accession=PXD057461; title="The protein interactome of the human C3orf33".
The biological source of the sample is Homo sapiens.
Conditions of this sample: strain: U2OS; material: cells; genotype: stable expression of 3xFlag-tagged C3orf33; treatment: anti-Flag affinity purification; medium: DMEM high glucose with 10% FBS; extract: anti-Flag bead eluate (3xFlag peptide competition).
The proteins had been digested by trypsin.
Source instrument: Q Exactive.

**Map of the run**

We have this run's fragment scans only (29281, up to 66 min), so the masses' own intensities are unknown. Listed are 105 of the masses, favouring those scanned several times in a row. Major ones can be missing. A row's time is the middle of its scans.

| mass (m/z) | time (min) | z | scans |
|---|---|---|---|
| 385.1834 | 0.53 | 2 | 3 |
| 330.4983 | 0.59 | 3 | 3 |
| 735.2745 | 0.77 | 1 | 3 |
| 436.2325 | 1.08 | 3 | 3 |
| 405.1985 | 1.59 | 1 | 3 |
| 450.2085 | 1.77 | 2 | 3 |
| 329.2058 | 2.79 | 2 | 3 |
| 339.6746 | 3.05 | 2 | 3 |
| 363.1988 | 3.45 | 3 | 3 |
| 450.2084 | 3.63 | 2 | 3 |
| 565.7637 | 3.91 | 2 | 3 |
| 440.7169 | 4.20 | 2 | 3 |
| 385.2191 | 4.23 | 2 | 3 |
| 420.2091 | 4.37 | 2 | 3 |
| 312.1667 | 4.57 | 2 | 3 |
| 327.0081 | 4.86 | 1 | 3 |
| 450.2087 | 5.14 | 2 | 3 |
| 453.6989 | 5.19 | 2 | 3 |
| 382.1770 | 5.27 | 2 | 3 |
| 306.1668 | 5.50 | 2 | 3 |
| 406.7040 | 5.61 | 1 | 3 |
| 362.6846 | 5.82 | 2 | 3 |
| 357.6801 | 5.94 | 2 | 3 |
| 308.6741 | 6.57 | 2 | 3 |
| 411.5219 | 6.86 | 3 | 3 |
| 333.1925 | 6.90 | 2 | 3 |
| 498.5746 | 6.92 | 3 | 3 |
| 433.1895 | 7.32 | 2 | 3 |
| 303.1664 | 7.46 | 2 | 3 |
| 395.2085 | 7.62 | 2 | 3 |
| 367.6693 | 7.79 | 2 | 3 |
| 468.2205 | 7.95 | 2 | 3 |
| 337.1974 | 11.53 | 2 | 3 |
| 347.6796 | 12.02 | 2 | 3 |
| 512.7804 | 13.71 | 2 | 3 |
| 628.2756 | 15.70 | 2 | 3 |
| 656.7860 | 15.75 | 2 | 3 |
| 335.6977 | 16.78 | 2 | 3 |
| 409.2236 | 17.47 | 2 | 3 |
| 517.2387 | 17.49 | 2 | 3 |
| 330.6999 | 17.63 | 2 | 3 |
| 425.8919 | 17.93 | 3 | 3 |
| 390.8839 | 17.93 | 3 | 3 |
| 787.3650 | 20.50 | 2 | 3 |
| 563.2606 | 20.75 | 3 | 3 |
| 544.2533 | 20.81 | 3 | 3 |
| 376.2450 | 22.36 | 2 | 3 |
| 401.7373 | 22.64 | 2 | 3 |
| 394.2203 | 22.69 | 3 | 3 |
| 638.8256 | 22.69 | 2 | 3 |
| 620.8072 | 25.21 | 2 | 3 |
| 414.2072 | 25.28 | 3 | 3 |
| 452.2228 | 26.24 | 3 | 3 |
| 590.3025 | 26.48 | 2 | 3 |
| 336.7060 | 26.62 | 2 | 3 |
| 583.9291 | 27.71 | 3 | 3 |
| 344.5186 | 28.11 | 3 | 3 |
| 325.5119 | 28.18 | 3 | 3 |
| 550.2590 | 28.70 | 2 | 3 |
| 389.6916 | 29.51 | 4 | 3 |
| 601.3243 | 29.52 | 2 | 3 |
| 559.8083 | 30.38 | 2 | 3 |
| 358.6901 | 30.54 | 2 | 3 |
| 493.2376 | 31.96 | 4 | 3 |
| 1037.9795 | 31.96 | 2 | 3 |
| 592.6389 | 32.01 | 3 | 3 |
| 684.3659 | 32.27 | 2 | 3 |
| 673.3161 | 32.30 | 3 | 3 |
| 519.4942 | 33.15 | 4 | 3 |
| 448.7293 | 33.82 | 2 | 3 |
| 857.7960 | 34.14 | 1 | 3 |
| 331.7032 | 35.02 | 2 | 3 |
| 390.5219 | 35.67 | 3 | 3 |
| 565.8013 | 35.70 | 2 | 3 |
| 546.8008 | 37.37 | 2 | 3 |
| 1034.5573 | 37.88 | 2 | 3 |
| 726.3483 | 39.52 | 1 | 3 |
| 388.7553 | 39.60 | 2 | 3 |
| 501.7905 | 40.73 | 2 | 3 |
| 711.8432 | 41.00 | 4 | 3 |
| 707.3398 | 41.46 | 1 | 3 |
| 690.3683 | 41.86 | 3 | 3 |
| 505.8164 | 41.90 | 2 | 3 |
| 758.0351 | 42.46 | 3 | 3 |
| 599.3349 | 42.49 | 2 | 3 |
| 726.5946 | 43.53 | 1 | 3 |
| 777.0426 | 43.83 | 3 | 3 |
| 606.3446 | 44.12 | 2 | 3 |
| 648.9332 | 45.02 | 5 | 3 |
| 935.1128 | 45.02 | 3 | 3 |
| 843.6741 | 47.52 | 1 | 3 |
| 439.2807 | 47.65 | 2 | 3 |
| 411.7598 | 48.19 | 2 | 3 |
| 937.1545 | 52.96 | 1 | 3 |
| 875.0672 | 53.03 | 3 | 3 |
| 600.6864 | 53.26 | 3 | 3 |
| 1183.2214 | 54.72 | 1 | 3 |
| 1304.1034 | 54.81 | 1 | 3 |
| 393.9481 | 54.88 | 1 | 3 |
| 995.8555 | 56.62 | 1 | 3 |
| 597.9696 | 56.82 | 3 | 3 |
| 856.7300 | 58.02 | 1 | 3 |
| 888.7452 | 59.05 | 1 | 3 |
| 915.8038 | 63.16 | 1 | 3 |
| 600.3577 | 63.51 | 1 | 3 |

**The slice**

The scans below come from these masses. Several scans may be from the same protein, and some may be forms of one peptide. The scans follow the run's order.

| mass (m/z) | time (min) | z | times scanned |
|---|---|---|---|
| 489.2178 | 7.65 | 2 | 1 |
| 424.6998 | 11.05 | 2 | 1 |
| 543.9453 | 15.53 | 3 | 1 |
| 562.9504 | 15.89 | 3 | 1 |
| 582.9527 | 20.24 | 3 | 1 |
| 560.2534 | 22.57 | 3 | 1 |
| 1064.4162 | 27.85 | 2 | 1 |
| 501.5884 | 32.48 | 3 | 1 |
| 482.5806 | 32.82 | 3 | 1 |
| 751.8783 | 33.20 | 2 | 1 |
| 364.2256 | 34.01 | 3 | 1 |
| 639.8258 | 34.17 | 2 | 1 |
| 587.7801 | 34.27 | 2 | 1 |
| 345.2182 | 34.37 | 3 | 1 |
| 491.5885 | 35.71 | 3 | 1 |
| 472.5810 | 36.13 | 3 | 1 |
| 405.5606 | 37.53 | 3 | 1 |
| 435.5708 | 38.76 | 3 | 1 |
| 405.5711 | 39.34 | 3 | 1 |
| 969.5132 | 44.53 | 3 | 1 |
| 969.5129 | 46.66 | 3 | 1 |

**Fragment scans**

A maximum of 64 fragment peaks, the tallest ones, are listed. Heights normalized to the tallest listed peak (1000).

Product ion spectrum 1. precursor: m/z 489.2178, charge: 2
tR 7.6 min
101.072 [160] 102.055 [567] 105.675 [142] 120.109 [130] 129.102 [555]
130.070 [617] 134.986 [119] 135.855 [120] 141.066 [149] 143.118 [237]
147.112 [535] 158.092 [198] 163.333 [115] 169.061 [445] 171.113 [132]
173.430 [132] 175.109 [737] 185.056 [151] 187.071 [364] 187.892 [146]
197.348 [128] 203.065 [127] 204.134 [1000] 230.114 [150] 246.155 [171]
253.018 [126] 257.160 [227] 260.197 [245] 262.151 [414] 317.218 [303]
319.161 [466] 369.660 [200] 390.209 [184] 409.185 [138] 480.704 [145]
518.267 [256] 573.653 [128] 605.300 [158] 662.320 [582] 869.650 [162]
Proposed peptide: EGEGSQQSR
P(correct): 0.99
Alternative assignments: none close
Source protein: Neurabin-1 (PPP1R9A, Q9ULJ8)
Annotated peaks:
  101.072 imm. Q
  102.055 a1+
  158.092 y1-NH3+
  169.061 b2-H2O+
  187.071 b2+
  262.151 y2+
  390.209 y3+
  480.704 precursor-NH3++
  518.267 y4+
  605.300 y5+
  662.320 y6+

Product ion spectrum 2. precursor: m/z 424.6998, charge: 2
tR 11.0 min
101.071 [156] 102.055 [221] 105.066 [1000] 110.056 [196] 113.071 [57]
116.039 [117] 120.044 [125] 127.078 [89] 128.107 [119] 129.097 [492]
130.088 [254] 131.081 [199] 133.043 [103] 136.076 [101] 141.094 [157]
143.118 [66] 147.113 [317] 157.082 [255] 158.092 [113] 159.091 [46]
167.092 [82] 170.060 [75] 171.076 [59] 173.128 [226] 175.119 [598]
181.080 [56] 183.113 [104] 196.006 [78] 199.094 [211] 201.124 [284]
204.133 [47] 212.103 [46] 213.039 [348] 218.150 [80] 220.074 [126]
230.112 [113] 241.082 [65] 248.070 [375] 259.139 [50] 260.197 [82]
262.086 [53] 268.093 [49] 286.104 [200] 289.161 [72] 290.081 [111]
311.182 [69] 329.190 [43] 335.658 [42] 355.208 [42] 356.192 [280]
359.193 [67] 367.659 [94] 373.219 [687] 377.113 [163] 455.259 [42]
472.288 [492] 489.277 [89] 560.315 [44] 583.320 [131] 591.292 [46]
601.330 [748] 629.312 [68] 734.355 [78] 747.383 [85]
Proposed peptide: SC[Carbamidomethyl]EVPTR
P(correct): 0.99
Alternative assignments: none close
Source protein: Complement decay-accelerating factor (CD55, P08174)
Annotated peaks:
  102.055 imm. E
  133.043 imm. C(cam)
  158.092 y1-NH3+
  175.119 y1+
  220.074 a2+
  248.070 b2+
  259.139 y2-NH3+
  355.208 y3-H2O+
  356.192 y3-NH3+
  373.219 y3+
  377.113 b3+
  455.259 y4-NH3+
  472.288 y4+
  583.320 y5-H2O+
  601.330 y5+

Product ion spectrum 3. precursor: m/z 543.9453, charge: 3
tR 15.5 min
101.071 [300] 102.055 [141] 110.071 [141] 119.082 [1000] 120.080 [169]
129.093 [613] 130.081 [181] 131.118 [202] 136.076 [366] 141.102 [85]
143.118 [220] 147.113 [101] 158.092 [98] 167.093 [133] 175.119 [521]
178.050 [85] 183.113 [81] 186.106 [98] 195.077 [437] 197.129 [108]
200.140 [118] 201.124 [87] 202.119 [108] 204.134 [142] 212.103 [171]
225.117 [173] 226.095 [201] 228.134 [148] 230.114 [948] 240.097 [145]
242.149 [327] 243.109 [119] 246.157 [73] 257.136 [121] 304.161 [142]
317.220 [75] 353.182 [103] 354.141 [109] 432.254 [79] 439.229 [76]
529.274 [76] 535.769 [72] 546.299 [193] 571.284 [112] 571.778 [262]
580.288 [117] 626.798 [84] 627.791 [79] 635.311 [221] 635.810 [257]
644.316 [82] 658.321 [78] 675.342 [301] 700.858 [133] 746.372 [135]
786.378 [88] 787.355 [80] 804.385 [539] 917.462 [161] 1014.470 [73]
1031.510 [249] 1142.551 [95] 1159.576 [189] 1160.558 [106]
Proposed peptide: TQLQQNIEENKER
P(correct): 0.99
Alternative assignments: none close
Source protein: Neurabin-1 (PPP1R9A, Q9ULJ8)
Annotated peaks:
  101.071 imm. Q
  102.055 imm. E
  158.092 y1-NH3+
  175.119 y1+
  200.140 internal NI-CO
  202.119 a2+
  212.103 b2-H2O+
  228.134 internal NI
  230.114 b2+
  242.149 internal QL
  243.109 internal QN
  304.161 y2+
  432.254 y3+
  529.274 y4-NH3+
  546.299 y4+
  571.284 y9-H2O++
  571.778 y9-NH3++
  580.288 y9++
  635.311 y10-H2O++
  635.810 y10-NH3++
  644.316 y10++
  658.321 y5-NH3+
  675.342 y5+
  700.858 y11++
  786.378 y6-H2O+
  787.355 y6-NH3+
  804.385 y6+
  917.462 y7+
  1031.510 y8+
  1142.551 y9-NH3+
  1159.576 y9+

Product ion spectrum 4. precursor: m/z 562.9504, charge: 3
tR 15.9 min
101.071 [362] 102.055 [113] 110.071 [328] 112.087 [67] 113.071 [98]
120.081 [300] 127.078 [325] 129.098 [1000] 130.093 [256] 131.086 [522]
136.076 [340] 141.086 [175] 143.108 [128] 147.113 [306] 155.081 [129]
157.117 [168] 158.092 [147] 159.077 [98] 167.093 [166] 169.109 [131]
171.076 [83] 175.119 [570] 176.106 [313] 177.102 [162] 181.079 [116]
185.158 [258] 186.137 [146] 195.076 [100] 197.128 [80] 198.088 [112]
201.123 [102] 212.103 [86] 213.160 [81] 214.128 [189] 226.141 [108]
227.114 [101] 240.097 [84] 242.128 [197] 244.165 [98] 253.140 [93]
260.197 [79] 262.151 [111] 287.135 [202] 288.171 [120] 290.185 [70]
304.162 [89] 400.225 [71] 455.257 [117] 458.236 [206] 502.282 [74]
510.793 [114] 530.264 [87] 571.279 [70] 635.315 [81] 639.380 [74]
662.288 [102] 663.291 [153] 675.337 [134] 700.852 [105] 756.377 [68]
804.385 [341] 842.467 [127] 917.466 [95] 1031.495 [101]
Compared with scan 3, this peptide measures about 57.02 Da heavier. The peaks in common include that scan's y1+, y2+, y5+, y6+, y7+, y8+ and y11++. Shifted by that mass: scan 3's b2+ to 287.135.
Proposed peptide: [Carbamidomethyl]-TQLQQNIEENKER
P(correct): 0.90
Alternative assignments: none close
Source protein: Neurabin-1 (PPP1R9A, Q9ULJ8)
Annotated peaks:
  101.071 imm. Q
  102.055 imm. E
  112.087 imm. R-NH3
  158.092 y1-NH3+
  159.077 b1+
  175.119 y1+
  287.135 b2+
  304.162 y2+
  400.225 b3+
  571.279 y9-H2O++
  635.315 y10-H2O++
  675.337 y5+
  700.852 y11++
  756.377 y12-NH3++
  804.385 y6+
  917.466 y7+
  1031.495 y8+

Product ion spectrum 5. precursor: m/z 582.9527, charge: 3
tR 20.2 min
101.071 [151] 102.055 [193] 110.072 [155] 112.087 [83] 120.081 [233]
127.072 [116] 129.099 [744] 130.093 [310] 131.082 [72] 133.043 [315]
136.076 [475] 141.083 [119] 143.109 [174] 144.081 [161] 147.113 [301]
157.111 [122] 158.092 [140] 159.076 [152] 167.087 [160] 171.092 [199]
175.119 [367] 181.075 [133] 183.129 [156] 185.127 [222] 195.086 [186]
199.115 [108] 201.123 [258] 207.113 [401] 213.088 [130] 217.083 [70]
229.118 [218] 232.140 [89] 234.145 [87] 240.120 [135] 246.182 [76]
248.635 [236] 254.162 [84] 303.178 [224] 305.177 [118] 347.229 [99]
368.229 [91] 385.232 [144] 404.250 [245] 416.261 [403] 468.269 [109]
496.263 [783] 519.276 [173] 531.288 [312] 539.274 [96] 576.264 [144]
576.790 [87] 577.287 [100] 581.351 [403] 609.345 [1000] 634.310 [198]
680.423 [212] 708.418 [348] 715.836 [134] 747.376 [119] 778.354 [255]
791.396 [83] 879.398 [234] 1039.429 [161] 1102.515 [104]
Proposed peptide: [Carbamidomethyl]-RGPQLVC[Carbamidomethyl]TGSDDGTVK
P(correct): 0.70
Alternative assignments: none close
Source protein: U5 small nuclear ribonucleoprotein 40 kDa protein (SNRNP40, Q96DI7), if the peptide is right
Annotated peaks:
  101.071 imm. Q
  112.087 imm. R-NH3
  127.072 b2-H2O++
  133.043 imm. C(cam)
  147.113 y1+
  240.120 b4-NH3++
  246.182 y2+
  248.635 b4++
  305.177 b5++
  347.229 y3+
  404.250 y4+
  468.269 a4+
  496.263 b4+
  519.276 y5+
  581.351 a5+
  609.345 b5+
  634.310 y6+
  680.423 a6+
  708.418 b6+
  778.354 y8+
  879.398 y9+
  1039.429 y10+

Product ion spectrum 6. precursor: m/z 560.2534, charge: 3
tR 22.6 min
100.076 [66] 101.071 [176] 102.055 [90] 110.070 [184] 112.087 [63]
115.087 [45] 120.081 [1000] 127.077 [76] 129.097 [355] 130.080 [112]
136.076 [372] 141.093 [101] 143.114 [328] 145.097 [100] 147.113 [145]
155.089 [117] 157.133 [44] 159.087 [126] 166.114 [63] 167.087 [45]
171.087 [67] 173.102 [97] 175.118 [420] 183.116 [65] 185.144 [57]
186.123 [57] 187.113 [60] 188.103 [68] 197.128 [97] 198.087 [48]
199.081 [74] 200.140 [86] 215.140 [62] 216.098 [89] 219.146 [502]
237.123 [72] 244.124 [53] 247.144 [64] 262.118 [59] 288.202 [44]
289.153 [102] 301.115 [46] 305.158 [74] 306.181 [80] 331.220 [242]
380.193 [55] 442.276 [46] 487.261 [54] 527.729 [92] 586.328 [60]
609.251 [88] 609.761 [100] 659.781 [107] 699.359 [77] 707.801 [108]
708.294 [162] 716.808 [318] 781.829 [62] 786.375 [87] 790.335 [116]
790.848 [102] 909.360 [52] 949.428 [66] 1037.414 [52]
Proposed peptide: VFNTYSNEDYDRR
P(correct): 0.99
Alternative assignments: none close
Source protein: Neurabin-1 (PPP1R9A, Q9ULJ8)
Annotated peaks:
  102.055 imm. E
  112.087 imm. R-NH3
  120.081 imm. F
  136.076 imm. Y
  166.114 y2++
  175.118 y1+
  188.103 internal NT-CO
  198.087 internal NT-H2O
  216.098 internal NT
  219.146 a2+
  247.144 b2+
  262.118 internal FN
  305.158 y4++
  331.220 y2+
  527.729 y8++
  609.251 y9++
  659.781 y10++
  707.801 y11-H2O++
  708.294 y11-NH3++
  716.808 y11++
  781.829 y12-NH3++
  790.335 y12++
  1037.414 y8-NH3+

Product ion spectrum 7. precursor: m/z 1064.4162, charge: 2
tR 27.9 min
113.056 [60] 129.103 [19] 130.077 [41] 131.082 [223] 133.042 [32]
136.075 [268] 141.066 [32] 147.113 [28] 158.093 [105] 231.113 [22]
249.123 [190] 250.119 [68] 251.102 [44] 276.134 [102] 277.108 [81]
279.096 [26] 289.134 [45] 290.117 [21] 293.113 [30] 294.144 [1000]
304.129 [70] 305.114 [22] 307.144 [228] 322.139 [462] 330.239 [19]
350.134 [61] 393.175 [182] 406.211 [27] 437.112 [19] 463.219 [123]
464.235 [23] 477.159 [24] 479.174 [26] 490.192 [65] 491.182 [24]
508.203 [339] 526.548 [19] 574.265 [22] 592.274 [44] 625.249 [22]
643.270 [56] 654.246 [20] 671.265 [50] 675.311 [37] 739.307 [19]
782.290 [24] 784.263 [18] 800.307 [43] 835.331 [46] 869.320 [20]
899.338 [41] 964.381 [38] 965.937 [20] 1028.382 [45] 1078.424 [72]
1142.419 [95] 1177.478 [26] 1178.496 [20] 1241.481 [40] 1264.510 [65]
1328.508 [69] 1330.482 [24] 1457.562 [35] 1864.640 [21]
Proposed peptide: [Carbamidomethyl]-TYADYESVNEC[Carbamidomethyl]M[Oxidation]EGVC[Carbamidomethyl]K
P(correct): 0.70
Alternative assignments: none close
Source protein: Enhancer of rudimentary homolog (ERH, P84090), if the peptide is right
Annotated peaks:
  129.103 y1-H2O+
  131.082 a1+
  133.042 imm. C(cam)
  136.075 imm. Y
  147.113 y1+
  251.102 internal DY-CO
  279.096 internal DY
  289.134 y2-H2O+
  290.117 y2-NH3+
  293.113 internal YE
  294.144 a2+
  304.129 b2-H2O+
  307.144 y2+
  322.139 b2+
  350.134 internal YAD
  393.175 b3+
  406.211 y3+
  437.112 internal EC[Carbamidomethyl]M[Oxidation]
  479.174 internal ADYE
  490.192 b4-H2O+
  508.203 b4+
  574.265 y5-H2O+
  592.274 y5+
  643.270 a5+
  671.265 b5+
  675.311 y6-CH4SO+
  739.307 y6+
  782.290 b6-H2O+
  800.307 b6+
  869.320 b7-H2O+
  899.338 y7+
  964.381 y8-CH4SO+
  1028.382 y8+
  1078.424 y9-CH4SO+
  1142.419 y9+
  1241.481 y10+
  1328.508 y11+
  1457.562 y12+

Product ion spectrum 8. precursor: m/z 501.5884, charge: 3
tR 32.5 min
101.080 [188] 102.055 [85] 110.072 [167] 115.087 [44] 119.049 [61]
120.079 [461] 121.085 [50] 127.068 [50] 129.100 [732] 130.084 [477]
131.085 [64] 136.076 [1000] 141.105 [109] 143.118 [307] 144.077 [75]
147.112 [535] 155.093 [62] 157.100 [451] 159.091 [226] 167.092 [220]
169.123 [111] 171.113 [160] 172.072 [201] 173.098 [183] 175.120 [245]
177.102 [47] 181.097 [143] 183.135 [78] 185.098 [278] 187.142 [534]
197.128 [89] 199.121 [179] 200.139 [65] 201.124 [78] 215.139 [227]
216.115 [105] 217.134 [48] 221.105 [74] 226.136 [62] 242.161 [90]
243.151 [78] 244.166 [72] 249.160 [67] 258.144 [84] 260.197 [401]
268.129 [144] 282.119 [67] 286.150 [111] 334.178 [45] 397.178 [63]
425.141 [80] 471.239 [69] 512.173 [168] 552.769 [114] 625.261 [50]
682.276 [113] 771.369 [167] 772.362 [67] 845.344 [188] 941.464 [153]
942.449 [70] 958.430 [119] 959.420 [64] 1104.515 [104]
Proposed peptide: SPTLYGISH[Carbamidomethyl]DDLK
P(correct): 0.30
Alternative assignments: none close
Source protein: U5 small nuclear ribonucleoprotein 200 kDa helicase (SNRNP200, O75643), if the peptide is right
Annotated peaks:
  110.072 imm. H
  130.084 y1-NH3+
  136.076 imm. Y
  147.112 y1+
  258.144 a3+
  260.197 y2+
  268.129 b3-H2O+
  334.178 internal LYG
  425.141 internal H[Carbamidomethyl]DD
  471.239 y8++
  512.173 internal SH[Carbamidomethyl]DD
  552.769 y9++
  771.369 y6+
  941.464 y8+
  1104.515 y9+

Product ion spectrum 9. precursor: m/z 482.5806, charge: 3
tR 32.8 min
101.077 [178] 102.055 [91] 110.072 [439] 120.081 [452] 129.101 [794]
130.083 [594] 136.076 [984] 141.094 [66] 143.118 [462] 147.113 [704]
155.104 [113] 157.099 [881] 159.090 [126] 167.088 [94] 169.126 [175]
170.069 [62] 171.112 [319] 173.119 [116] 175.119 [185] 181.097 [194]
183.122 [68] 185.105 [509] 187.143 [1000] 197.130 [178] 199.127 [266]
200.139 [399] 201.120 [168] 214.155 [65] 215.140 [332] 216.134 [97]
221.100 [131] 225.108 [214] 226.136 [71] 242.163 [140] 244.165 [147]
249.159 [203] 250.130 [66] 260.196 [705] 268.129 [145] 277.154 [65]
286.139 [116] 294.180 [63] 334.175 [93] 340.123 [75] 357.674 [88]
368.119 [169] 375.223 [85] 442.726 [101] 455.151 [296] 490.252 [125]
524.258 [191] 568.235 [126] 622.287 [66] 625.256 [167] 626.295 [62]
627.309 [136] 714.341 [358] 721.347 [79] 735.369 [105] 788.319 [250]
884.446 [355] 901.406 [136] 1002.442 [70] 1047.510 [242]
Proposed peptide: SPTLYGISHDDLK
P(correct): 0.99
Alternative assignments: none close
Source protein: U5 small nuclear ribonucleoprotein 200 kDa helicase (SNRNP200, O75643)
Annotated peaks:
  110.072 imm. H
  129.101 y1-H2O+
  136.076 imm. Y
  147.113 y1+
  157.099 a2+
  260.196 y2+
  268.129 b3-H2O+
  286.139 b3+
  334.175 internal LYG
  340.123 internal SHD
  357.674 y6++
  368.119 internal HDD
  375.223 y3+
  442.726 y8++
  455.151 internal SHDD
  490.252 y4+
  524.258 y9++
  627.309 y5+
  714.341 y6+
  884.446 y8+
  1047.510 y9+

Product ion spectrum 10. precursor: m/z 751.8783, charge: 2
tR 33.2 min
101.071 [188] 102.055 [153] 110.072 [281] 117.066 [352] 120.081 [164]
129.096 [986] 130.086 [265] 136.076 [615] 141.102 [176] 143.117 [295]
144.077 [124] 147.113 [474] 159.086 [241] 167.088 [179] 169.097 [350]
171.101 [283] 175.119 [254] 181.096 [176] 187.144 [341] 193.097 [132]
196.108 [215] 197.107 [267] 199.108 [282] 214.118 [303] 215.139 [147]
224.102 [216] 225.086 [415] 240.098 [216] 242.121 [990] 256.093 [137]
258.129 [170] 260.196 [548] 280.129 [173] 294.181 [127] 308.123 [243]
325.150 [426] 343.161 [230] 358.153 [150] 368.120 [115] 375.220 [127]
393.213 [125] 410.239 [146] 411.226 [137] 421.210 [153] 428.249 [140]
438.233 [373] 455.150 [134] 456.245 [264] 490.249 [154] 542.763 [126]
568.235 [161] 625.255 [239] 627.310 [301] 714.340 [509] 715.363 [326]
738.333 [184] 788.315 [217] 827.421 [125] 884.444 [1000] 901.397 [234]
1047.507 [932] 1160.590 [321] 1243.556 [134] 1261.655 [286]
Relative to scan 9, the neutral mass is about 57.02 Da heavier. Recurring here: that scan's y1+, y2+, y3+, y4+, y5+, y6+, y8+ and y9+. Shifted by that mass: scan 9's b3+ to 343.161.
Proposed peptide: [Carbamidomethyl]-SPTLYGISHDDLK
P(correct): 0.75
Alternative assignments: none close
Source protein: U5 small nuclear ribonucleoprotein 200 kDa helicase (SNRNP200, O75643), if the peptide is right
Annotated peaks:
  110.072 imm. H
  117.066 a1+
  130.086 y1-NH3+
  136.076 imm. Y
  147.113 y1+
  181.096 internal PT-H2O
  187.144 internal TL-CO
  199.108 internal PT
  214.118 a2+
  215.139 internal TL
  224.102 b2-H2O+
  260.196 y2+
  325.150 b3-H2O+
  343.161 b3+
  368.120 internal HDD
  375.220 y3+
  421.210 internal YGIS
  428.249 a4+
  438.233 b4-H2O+
  455.150 internal SHDD
  456.245 b4+
  490.249 y4+
  627.310 y5+
  714.340 y6+
  827.421 y7+
  884.444 y8+
  1047.507 y9+
  1160.590 y10+
  1243.556 b11+

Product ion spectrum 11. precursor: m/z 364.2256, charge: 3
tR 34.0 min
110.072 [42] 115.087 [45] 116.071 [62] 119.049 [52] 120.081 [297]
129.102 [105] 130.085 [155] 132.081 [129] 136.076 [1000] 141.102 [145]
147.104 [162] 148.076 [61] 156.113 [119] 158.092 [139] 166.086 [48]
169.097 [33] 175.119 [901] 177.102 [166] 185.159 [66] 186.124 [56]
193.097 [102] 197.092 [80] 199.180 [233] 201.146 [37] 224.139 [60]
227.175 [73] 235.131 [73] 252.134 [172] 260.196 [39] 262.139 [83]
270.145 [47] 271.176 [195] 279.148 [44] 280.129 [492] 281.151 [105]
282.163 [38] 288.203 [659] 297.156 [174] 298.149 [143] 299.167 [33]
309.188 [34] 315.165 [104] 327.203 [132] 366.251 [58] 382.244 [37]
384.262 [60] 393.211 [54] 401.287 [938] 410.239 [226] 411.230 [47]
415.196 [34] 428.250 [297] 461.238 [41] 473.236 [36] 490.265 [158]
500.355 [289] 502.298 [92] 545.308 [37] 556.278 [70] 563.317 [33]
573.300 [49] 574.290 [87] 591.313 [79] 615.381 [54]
Proposed peptide: [Carbamidomethyl]-EKIYVLLR
P(correct): 0.55
Alternative assignments: E[Carbamidomethyl]KIYVLLR (0.10); EK[Carbamidomethyl]IYVLLR (0.10)
Same sequence; the site is what is uncertain.
Source protein: Enhancer of rudimentary homolog (ERH, P84090), if the peptide is right
Annotated peaks (first sequence):
  136.076 imm. Y
  158.092 y1-NH3+
  175.119 y1+
  199.180 internal LL-CO
  201.146 y3++
  227.175 internal LL
  271.176 y2-NH3+
  288.203 y2+
  297.156 b2-H2O+
  315.165 b2+
  384.262 y3-NH3+
  401.287 y3+
  410.239 b3-H2O+
  428.250 b3+
  500.355 y4+
  563.317 a4+
  573.300 b4-H2O+
  574.290 b4-NH3+
  591.313 b4+

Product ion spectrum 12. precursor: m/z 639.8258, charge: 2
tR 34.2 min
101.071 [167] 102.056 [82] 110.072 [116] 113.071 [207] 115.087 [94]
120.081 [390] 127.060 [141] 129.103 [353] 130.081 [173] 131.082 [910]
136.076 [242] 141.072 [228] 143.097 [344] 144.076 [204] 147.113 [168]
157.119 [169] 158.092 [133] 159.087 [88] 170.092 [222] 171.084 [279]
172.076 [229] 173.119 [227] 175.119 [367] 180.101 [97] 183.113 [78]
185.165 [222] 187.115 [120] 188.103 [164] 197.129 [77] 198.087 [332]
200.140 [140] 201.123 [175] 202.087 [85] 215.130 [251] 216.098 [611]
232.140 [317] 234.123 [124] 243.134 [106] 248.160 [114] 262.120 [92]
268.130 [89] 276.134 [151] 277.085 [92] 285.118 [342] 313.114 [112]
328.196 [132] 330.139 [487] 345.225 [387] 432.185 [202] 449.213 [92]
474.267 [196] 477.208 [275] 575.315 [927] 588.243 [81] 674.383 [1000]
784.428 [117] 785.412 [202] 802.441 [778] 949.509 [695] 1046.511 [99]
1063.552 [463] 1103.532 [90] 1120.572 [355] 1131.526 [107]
Proposed peptide: [Carbamidomethyl]-TGNFQVTELGR
P(correct): 0.85
Alternative assignments: none close
Source protein: U5 small nuclear ribonucleoprotein 200 kDa helicase (SNRNP200, O75643)
Annotated peaks:
  101.071 imm. Q
  102.056 imm. E
  120.081 imm. F
  131.082 a1+
  158.092 y1-NH3+
  175.119 y1+
  183.113 internal VT-H2O
  188.103 a2+
  198.087 b2-H2O+
  201.123 internal VT
  216.098 b2+
  232.140 y2+
  234.123 internal NF-CO
  243.134 internal EL
  262.120 internal NF
  276.134 internal FQ
  313.114 b3-NH3+
  328.196 y3-NH3+
  330.139 b3+
  345.225 y3+
  449.213 a4+
  474.267 y4+
  477.208 b4+
  575.315 y5+
  588.243 b5-NH3+
  674.383 y6+
  784.428 y7-H2O+
  785.412 y7-NH3+
  802.441 y7+
  949.509 y8+
  1063.552 y9+
  1120.572 y10+

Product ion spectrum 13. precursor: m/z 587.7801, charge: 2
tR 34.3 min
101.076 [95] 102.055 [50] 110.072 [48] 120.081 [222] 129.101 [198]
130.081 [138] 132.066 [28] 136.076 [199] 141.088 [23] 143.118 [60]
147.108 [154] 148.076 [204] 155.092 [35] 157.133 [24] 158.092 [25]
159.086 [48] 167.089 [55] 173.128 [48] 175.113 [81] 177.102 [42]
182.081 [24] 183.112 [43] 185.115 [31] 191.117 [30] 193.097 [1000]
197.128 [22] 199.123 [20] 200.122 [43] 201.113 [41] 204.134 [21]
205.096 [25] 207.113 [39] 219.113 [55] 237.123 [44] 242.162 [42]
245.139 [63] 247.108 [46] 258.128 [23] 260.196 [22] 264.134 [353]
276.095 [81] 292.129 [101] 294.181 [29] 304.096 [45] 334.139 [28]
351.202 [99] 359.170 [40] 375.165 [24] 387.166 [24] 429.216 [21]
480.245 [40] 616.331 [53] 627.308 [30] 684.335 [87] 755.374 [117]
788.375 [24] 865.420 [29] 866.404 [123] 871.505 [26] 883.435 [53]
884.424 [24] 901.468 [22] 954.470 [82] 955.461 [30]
Proposed peptide: [Carbamidomethyl]-YAQAGFEGFK
P(correct): 0.85
Alternative assignments: none close
Source protein: U5 small nuclear ribonucleoprotein 200 kDa helicase (SNRNP200, O75643)
Annotated peaks:
  102.055 imm. E
  120.081 imm. F
  129.101 y1-H2O+
  136.076 imm. Y
  177.102 internal GF-CO
  193.097 a1+
  205.096 internal GF
  264.134 a2+
  292.129 b2+
  294.181 y2+
  334.139 internal GFE
  351.202 y3+
  480.245 y4+
  627.308 y5+
  684.335 y6+
  755.374 y7+
  865.420 y8-H2O+
  866.404 y8-NH3+
  883.435 y8+
  954.470 y9+

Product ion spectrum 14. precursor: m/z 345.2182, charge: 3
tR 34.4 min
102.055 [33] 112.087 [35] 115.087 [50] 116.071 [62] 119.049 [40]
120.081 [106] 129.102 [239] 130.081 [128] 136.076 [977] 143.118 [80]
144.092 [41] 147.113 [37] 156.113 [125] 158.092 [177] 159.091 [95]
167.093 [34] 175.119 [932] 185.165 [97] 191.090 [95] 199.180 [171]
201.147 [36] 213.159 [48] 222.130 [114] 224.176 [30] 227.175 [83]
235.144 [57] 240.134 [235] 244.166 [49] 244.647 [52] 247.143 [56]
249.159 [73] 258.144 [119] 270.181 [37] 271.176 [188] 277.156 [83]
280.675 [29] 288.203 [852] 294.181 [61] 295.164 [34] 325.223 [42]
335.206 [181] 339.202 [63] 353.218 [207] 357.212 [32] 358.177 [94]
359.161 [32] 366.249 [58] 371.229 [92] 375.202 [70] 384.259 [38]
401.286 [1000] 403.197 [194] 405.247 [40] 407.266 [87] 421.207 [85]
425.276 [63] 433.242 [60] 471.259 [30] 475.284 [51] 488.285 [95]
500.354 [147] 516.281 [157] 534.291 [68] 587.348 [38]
Proposed peptide: EKIYVLLR
P(correct): 0.98
Alternative assignments: none close
Source protein: Enhancer of rudimentary homolog (ERH, P84090)
Annotated peaks:
  102.055 a1+
  112.087 imm. R-NH3
  136.076 imm. Y
  158.092 y1-NH3+
  175.119 y1+
  185.165 internal VL-CO
  199.180 internal LL-CO
  201.147 y3++
  213.159 internal VL
  227.175 internal LL
  240.134 b2-H2O+
  249.159 internal IY-CO
  258.144 b2+
  271.176 y2-NH3+
  277.156 internal IY
  288.203 y2+
  353.218 b3-H2O+
  371.229 b3+
  384.259 y3-NH3+
  401.286 y3+
  405.247 internal KIY
  500.354 y4+
  516.281 b4-H2O+
  534.291 b4+

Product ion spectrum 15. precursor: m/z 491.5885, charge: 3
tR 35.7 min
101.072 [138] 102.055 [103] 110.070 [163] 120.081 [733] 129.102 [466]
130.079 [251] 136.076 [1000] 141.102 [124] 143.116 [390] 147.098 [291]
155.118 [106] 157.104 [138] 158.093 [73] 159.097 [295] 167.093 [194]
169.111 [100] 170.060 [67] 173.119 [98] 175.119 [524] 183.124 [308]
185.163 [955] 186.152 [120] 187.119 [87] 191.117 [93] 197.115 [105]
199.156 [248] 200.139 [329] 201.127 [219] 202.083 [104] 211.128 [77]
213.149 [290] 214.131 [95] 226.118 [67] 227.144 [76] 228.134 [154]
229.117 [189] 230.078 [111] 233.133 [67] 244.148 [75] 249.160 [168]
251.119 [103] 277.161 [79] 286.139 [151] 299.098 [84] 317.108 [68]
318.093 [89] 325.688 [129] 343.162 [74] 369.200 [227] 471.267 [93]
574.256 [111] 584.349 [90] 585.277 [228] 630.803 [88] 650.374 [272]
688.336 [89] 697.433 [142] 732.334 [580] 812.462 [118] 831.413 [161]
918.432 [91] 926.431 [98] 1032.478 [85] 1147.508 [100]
Proposed peptide: IVLDNSVFSEH[Carbamidomethyl]R
P(correct): 0.90
Alternative assignments: none close
Source protein: Clathrin heavy chain 1 (CLTC, Q00610) (or a close relative)
Annotated peaks:
  102.055 imm. E
  110.070 imm. H
  120.081 imm. F
  158.093 y1-NH3+
  175.119 y1+
  185.163 a2+
  299.098 internal DNS-H2O
  317.108 internal DNS
  343.162 internal LDN
  369.200 y2+
  574.256 y9++
  585.277 y4+
  630.803 y10++
  732.334 y5+
  831.413 y6+
  918.432 y7+
  1032.478 y8+
  1147.508 y9+

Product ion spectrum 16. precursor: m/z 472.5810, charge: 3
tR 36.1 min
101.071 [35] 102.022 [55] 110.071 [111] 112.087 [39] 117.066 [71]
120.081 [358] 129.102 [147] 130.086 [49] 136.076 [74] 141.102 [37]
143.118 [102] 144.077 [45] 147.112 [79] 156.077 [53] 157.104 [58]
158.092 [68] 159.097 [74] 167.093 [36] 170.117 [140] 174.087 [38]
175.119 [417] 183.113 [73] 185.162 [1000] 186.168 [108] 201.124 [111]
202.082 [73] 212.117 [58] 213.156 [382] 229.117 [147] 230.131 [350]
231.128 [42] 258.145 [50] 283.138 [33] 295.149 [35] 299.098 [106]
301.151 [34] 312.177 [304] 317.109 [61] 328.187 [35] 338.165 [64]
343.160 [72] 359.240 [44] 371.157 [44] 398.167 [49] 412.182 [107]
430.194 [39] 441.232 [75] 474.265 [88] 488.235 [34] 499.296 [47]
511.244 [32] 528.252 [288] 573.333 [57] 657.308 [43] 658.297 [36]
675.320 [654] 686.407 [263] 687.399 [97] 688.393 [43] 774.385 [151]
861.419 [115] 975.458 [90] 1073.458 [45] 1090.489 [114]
Compared with scan 15, the neutral mass is about 57.02 Da lighter. Recurring here: scan 15's y1+. Shifted by that mass: scan 15's y2+ to 312.177, y4+ to 528.252, y5+ to 675.320, y6+ to 774.385, y7+ to 861.419.
Proposed peptide: IVLDNSVFSEHR
P(correct): 0.99
Alternative assignments: none close
Source protein: Clathrin heavy chain 1 (CLTC, Q00610) (or a close relative)
Annotated peaks:
  110.071 imm. H
  112.087 imm. R-NH3
  120.081 imm. F
  158.092 y1-NH3+
  174.087 internal NS-CO
  175.119 y1+
  185.162 a2+
  186.168 a2+ 13C
  201.124 internal LD-CO
  202.082 internal NS
  229.117 internal LD
  283.138 internal NSV-H2O
  295.149 y2-NH3+
  299.098 internal DNS-H2O
  301.151 internal NSV
  312.177 y2+
  317.109 internal DNS
  328.187 internal VLD
  338.165 y5++
  343.160 internal LDN
  430.194 internal LDNS
  488.235 y8++
  528.252 y4+
  657.308 y5-H2O+
  658.297 y5-NH3+
  675.320 y5+
  774.385 y6+
  861.419 y7+
  975.458 y8+
  1073.458 y9-NH3+
  1090.489 y9+

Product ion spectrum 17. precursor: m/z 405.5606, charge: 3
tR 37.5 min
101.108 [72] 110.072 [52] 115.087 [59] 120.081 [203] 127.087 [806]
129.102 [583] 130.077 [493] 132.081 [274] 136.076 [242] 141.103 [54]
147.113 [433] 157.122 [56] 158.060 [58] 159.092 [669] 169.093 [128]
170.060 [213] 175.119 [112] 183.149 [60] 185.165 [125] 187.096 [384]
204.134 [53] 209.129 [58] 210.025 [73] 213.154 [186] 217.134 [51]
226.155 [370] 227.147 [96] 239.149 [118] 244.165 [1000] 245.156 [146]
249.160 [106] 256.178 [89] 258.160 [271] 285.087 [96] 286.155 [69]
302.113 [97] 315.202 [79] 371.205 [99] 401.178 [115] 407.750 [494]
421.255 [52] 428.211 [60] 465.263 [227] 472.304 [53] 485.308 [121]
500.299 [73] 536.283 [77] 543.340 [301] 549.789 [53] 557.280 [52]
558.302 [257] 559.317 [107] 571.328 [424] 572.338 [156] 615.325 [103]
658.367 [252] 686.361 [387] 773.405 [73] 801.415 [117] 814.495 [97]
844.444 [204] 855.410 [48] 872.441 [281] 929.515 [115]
Proposed peptide: VWDVRPFAPK
P(correct): 0.99
Alternative assignments: none close
Source protein: U5 small nuclear ribonucleoprotein 40 kDa protein (SNRNP40, Q96DI7)
Annotated peaks:
  101.108 imm. K
  120.081 imm. F
  129.102 y1-H2O+
  147.113 y1+
  159.092 imm. W
  226.155 y2-H2O+
  244.165 y2+
  258.160 a2+
  286.155 b2+
  315.202 y3+
  371.205 internal DVR
  401.178 b3+
  407.750 y7++
  465.263 y8++
  500.299 internal VRPF
  549.789 y9-NH3++
  557.280 internal WDVR
  558.302 y9++
  559.317 y5+
  814.495 y7+
  929.515 y8+

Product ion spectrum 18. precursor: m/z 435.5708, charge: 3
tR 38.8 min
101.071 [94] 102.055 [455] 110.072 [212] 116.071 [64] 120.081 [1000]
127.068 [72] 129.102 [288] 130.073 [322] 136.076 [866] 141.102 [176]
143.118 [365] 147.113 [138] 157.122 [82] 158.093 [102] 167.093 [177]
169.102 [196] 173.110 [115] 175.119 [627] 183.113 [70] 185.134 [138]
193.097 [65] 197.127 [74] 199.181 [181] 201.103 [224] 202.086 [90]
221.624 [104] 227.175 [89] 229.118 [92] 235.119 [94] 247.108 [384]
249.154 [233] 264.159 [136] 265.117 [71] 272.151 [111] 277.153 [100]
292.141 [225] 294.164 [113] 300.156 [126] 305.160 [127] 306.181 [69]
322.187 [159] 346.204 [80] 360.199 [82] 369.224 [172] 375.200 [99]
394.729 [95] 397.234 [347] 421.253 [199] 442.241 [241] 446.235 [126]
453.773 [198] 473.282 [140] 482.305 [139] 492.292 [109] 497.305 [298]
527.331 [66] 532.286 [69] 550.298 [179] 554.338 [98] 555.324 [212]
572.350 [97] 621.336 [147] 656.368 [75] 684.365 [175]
Proposed peptide: [Carbamidomethyl]-IRDLEAEVFR
P(correct): 0.65
Alternative assignments: IRD[Carbamidomethyl]LEAEVFR (0.05)
Same sequence; the site is what is uncertain.
Source protein: Neurabin-1 (PPP1R9A, Q9ULJ8), if the peptide is right
Annotated peaks (first sequence):
  102.055 imm. E
  120.081 imm. F
  143.118 a1+
  158.093 y1-NH3+
  175.119 y1+
  221.624 b3++
  300.156 internal AEV
  305.160 y2-NH3+
  322.187 y2+
  421.253 y3+
  442.241 b3+
  527.331 a4+
  532.286 y4-H2O+
  550.298 y4+
  555.324 b4+
  621.336 y5+
  656.368 a5+
  684.365 b5+

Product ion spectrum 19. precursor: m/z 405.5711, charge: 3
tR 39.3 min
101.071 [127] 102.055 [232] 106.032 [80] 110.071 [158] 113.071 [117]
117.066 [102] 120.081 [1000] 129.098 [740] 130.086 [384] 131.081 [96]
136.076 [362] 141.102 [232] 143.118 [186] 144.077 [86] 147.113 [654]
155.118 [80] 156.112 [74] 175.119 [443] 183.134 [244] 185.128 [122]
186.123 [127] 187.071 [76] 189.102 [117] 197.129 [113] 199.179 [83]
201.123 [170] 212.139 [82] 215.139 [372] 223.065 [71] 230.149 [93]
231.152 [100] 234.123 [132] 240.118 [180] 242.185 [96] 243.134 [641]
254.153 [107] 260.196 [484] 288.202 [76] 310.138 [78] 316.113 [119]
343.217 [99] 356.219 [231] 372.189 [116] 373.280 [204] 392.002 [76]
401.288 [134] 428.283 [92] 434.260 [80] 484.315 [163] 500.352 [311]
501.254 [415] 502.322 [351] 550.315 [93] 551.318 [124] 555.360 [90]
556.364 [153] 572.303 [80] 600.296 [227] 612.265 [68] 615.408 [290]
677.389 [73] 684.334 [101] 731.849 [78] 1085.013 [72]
Proposed peptide: [Carbamidomethyl]-KADEVLEILK
P(correct): 0.70
Alternative assignments: K[Carbamidomethyl]ADEVLEILK (0.20)
Same sequence; the site is what is uncertain.
Source protein: U5 small nuclear ribonucleoprotein 200 kDa helicase (SNRNP200, O75643)
Annotated peaks (first sequence):
  102.055 imm. E
  120.081 b2-H2O++
  130.086 y1-NH3+
  147.113 y1+
  186.123 b1+
  242.185 y2-H2O+
  260.196 y2+
  316.113 internal ADE
  356.219 internal LEI
  372.189 b3+
  373.280 y3+
  484.315 y4-H2O+
  502.322 y4+
  572.303 a5+
  600.296 b5+
  615.408 y5+

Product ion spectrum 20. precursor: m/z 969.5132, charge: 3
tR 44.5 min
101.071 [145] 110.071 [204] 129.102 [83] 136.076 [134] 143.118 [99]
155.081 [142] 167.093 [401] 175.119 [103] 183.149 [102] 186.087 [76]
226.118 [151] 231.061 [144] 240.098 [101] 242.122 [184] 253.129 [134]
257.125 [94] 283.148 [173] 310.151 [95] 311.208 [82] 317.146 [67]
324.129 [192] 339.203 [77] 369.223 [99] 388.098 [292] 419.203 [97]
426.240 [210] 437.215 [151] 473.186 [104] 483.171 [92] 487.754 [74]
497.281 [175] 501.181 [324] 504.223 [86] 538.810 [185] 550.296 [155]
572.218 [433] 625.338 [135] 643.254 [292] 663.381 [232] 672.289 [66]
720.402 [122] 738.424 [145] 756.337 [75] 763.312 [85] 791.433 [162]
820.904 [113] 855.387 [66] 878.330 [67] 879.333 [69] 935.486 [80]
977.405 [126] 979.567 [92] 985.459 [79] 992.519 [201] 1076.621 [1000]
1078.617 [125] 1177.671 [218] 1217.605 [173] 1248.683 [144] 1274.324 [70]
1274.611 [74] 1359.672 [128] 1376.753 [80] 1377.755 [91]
Proposed peptide: [Carbamidomethyl]-HELLLGAGSGPGAGQQQATPGALLQAGPPR
P(correct): 0.35
Alternative assignments: H[Carbamidomethyl]ELLLGAGSGPGAGQQQATPGALLQAGPPR (0.30); HE[Carbamidomethyl]LLLGAGSGPGAGQQQATPGALLQAGPPR (0.05)
Same sequence; the site is what is uncertain.
Source protein: U5 small nuclear ribonucleoprotein 40 kDa protein (SNRNP40, Q96DI7), if the peptide is right
Annotated peaks (first sequence):
  101.071 imm. Q
  110.071 imm. H
  155.081 internal GP
  167.093 a1+
  175.119 y1+
  186.087 internal GQ
  226.118 internal PGA
  257.125 internal QQ
  324.129 b2+
  339.203 internal PGAL
  369.223 y3+
  419.203 b3-H2O+
  426.240 y4+
  437.215 b3+
  487.754 b10-H2O++
  497.281 y5+
  538.810 y11++
  550.296 b4+
  625.338 y6+
  663.381 b5+
  720.402 b6+
  738.424 y7+
  791.433 b7+
  820.904 b17-H2O++
  935.486 b9+
  979.567 y10+
  992.519 b10+
  1076.621 y11+
  1177.671 y12+
  1217.605 b13+
  1248.683 y13+
  1376.753 y14+
  1377.755 y14+ 13C

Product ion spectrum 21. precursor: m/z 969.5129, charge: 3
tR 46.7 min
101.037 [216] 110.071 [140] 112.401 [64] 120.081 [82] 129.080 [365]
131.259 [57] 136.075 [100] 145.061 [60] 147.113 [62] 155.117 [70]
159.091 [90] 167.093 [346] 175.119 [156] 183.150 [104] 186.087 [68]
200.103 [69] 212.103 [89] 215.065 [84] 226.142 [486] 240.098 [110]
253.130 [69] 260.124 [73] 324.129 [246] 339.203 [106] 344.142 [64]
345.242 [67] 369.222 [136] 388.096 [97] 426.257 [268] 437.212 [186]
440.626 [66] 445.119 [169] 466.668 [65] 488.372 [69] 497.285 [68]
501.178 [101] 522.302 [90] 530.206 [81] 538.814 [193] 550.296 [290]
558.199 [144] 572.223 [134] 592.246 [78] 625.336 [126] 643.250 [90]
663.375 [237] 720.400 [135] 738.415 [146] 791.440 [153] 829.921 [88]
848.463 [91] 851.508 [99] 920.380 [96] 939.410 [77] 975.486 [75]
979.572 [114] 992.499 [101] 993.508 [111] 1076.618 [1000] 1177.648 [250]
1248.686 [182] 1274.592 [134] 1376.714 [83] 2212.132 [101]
Proposed peptide: [Carbamidomethyl]-HELLLGAGSGPGAGQQQATPGALLQAGPPR
P(correct): 0.55
Alternative assignments: H[Carbamidomethyl]ELLLGAGSGPGAGQQQATPGALLQAGPPR (0.15)
Same sequence; the site is what is uncertain.
Source protein: U5 small nuclear ribonucleoprotein 40 kDa protein (SNRNP40, Q96DI7), if the peptide is right
Annotated peaks (first sequence):
  110.071 imm. H
  145.061 internal GS
  167.093 a1+
  175.119 y1+
  186.087 internal GQ
  200.103 internal QA
  212.103 internal GPG
  324.129 b2+
  339.203 internal PGAL
  369.222 y3+
  426.257 y8++
  437.212 b3+
  497.285 y5+
  522.302 a4+
  538.814 y11++
  550.296 b4+
  625.336 y6+
  663.375 b5+
  720.400 b6+
  738.415 y7+
  791.440 b7+
  829.921 b17++
  848.463 b8+
  851.508 y8+
  979.572 y10+
  992.499 b10+
  993.508 b10+ 13C
  1076.618 y11+
  1177.648 y12+
  1248.686 y13+

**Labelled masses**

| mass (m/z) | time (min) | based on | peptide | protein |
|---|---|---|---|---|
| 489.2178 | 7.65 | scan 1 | EGEGSQQSR | PPP1R9A |
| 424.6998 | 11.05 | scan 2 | SC[Carbamidomethyl]EVPTR | CD55 |
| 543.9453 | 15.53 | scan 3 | TQLQQNIEENKER | PPP1R9A |
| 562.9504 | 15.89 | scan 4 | [Carbamidomethyl]-TQLQQNIEENKER | PPP1R9A |
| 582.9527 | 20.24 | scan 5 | [Carbamidomethyl]-RGPQLVC[Carbamidomethyl]TGSDDGTVK (uncertain) | SNRNP40, if the peptide is right |
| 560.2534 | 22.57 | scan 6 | VFNTYSNEDYDRR | PPP1R9A |
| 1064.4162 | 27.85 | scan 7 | [Carbamidomethyl]-TYADYESVNEC[Carbamidomethyl]M[Oxidation]EGVC[Carbamidomethyl]K (uncertain) | ERH, if the peptide is right |
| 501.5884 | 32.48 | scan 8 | SPTLYGISH[Carbamidomethyl]DDLK (only a guess) | SNRNP200, if the peptide is right |
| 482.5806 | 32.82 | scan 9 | SPTLYGISHDDLK | SNRNP200 |
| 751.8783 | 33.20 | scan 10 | [Carbamidomethyl]-SPTLYGISHDDLK (uncertain) | SNRNP200, if the peptide is right |
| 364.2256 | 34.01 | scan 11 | [Carbamidomethyl]-EKIYVLLR (uncertain) | ERH, if the peptide is right |
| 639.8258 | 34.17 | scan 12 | [Carbamidomethyl]-TGNFQVTELGR | SNRNP200 |
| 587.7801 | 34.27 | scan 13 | [Carbamidomethyl]-YAQAGFEGFK | SNRNP200 |
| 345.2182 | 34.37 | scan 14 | EKIYVLLR | ERH |
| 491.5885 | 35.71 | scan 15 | IVLDNSVFSEH[Carbamidomethyl]R | CLTC (or a close relative) |
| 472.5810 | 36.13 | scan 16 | IVLDNSVFSEHR | CLTC (or a close relative) |
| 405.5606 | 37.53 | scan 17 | VWDVRPFAPK | SNRNP40 |
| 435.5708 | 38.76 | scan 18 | [Carbamidomethyl]-IRDLEAEVFR (uncertain) | PPP1R9A, if the peptide is right |
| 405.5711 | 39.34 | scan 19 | [Carbamidomethyl]-KADEVLEILK (site uncertain) | SNRNP200 |
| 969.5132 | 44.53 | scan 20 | [Carbamidomethyl]-HELLLGAGSGPGAGQQQATPGALLQAGPPR (only a guess) | SNRNP40, if the peptide is right |
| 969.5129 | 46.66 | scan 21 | [Carbamidomethyl]-HELLLGAGSGPGAGQQQATPGALLQAGPPR (uncertain) | SNRNP40, if the peptide is right |

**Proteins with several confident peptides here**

- Scans 1, 3, 4 and 6: 3 peptides of Neurabin-1 (PPP1R9A, Q9ULJ8). These scans cover residues 47-55, 466-478 and 716-728 of its 1098 residues. Scan 18 may belong here too.
- Scans 9, 12, 13 and 19: 4 peptides of U5 small nuclear ribonucleoprotein 200 kDa helicase (SNRNP200, O75643). These scans cover residues 285-294, 470-479, 932-944 and 976-986 of its 2136 residues. Scans 8 and 10 may belong here too.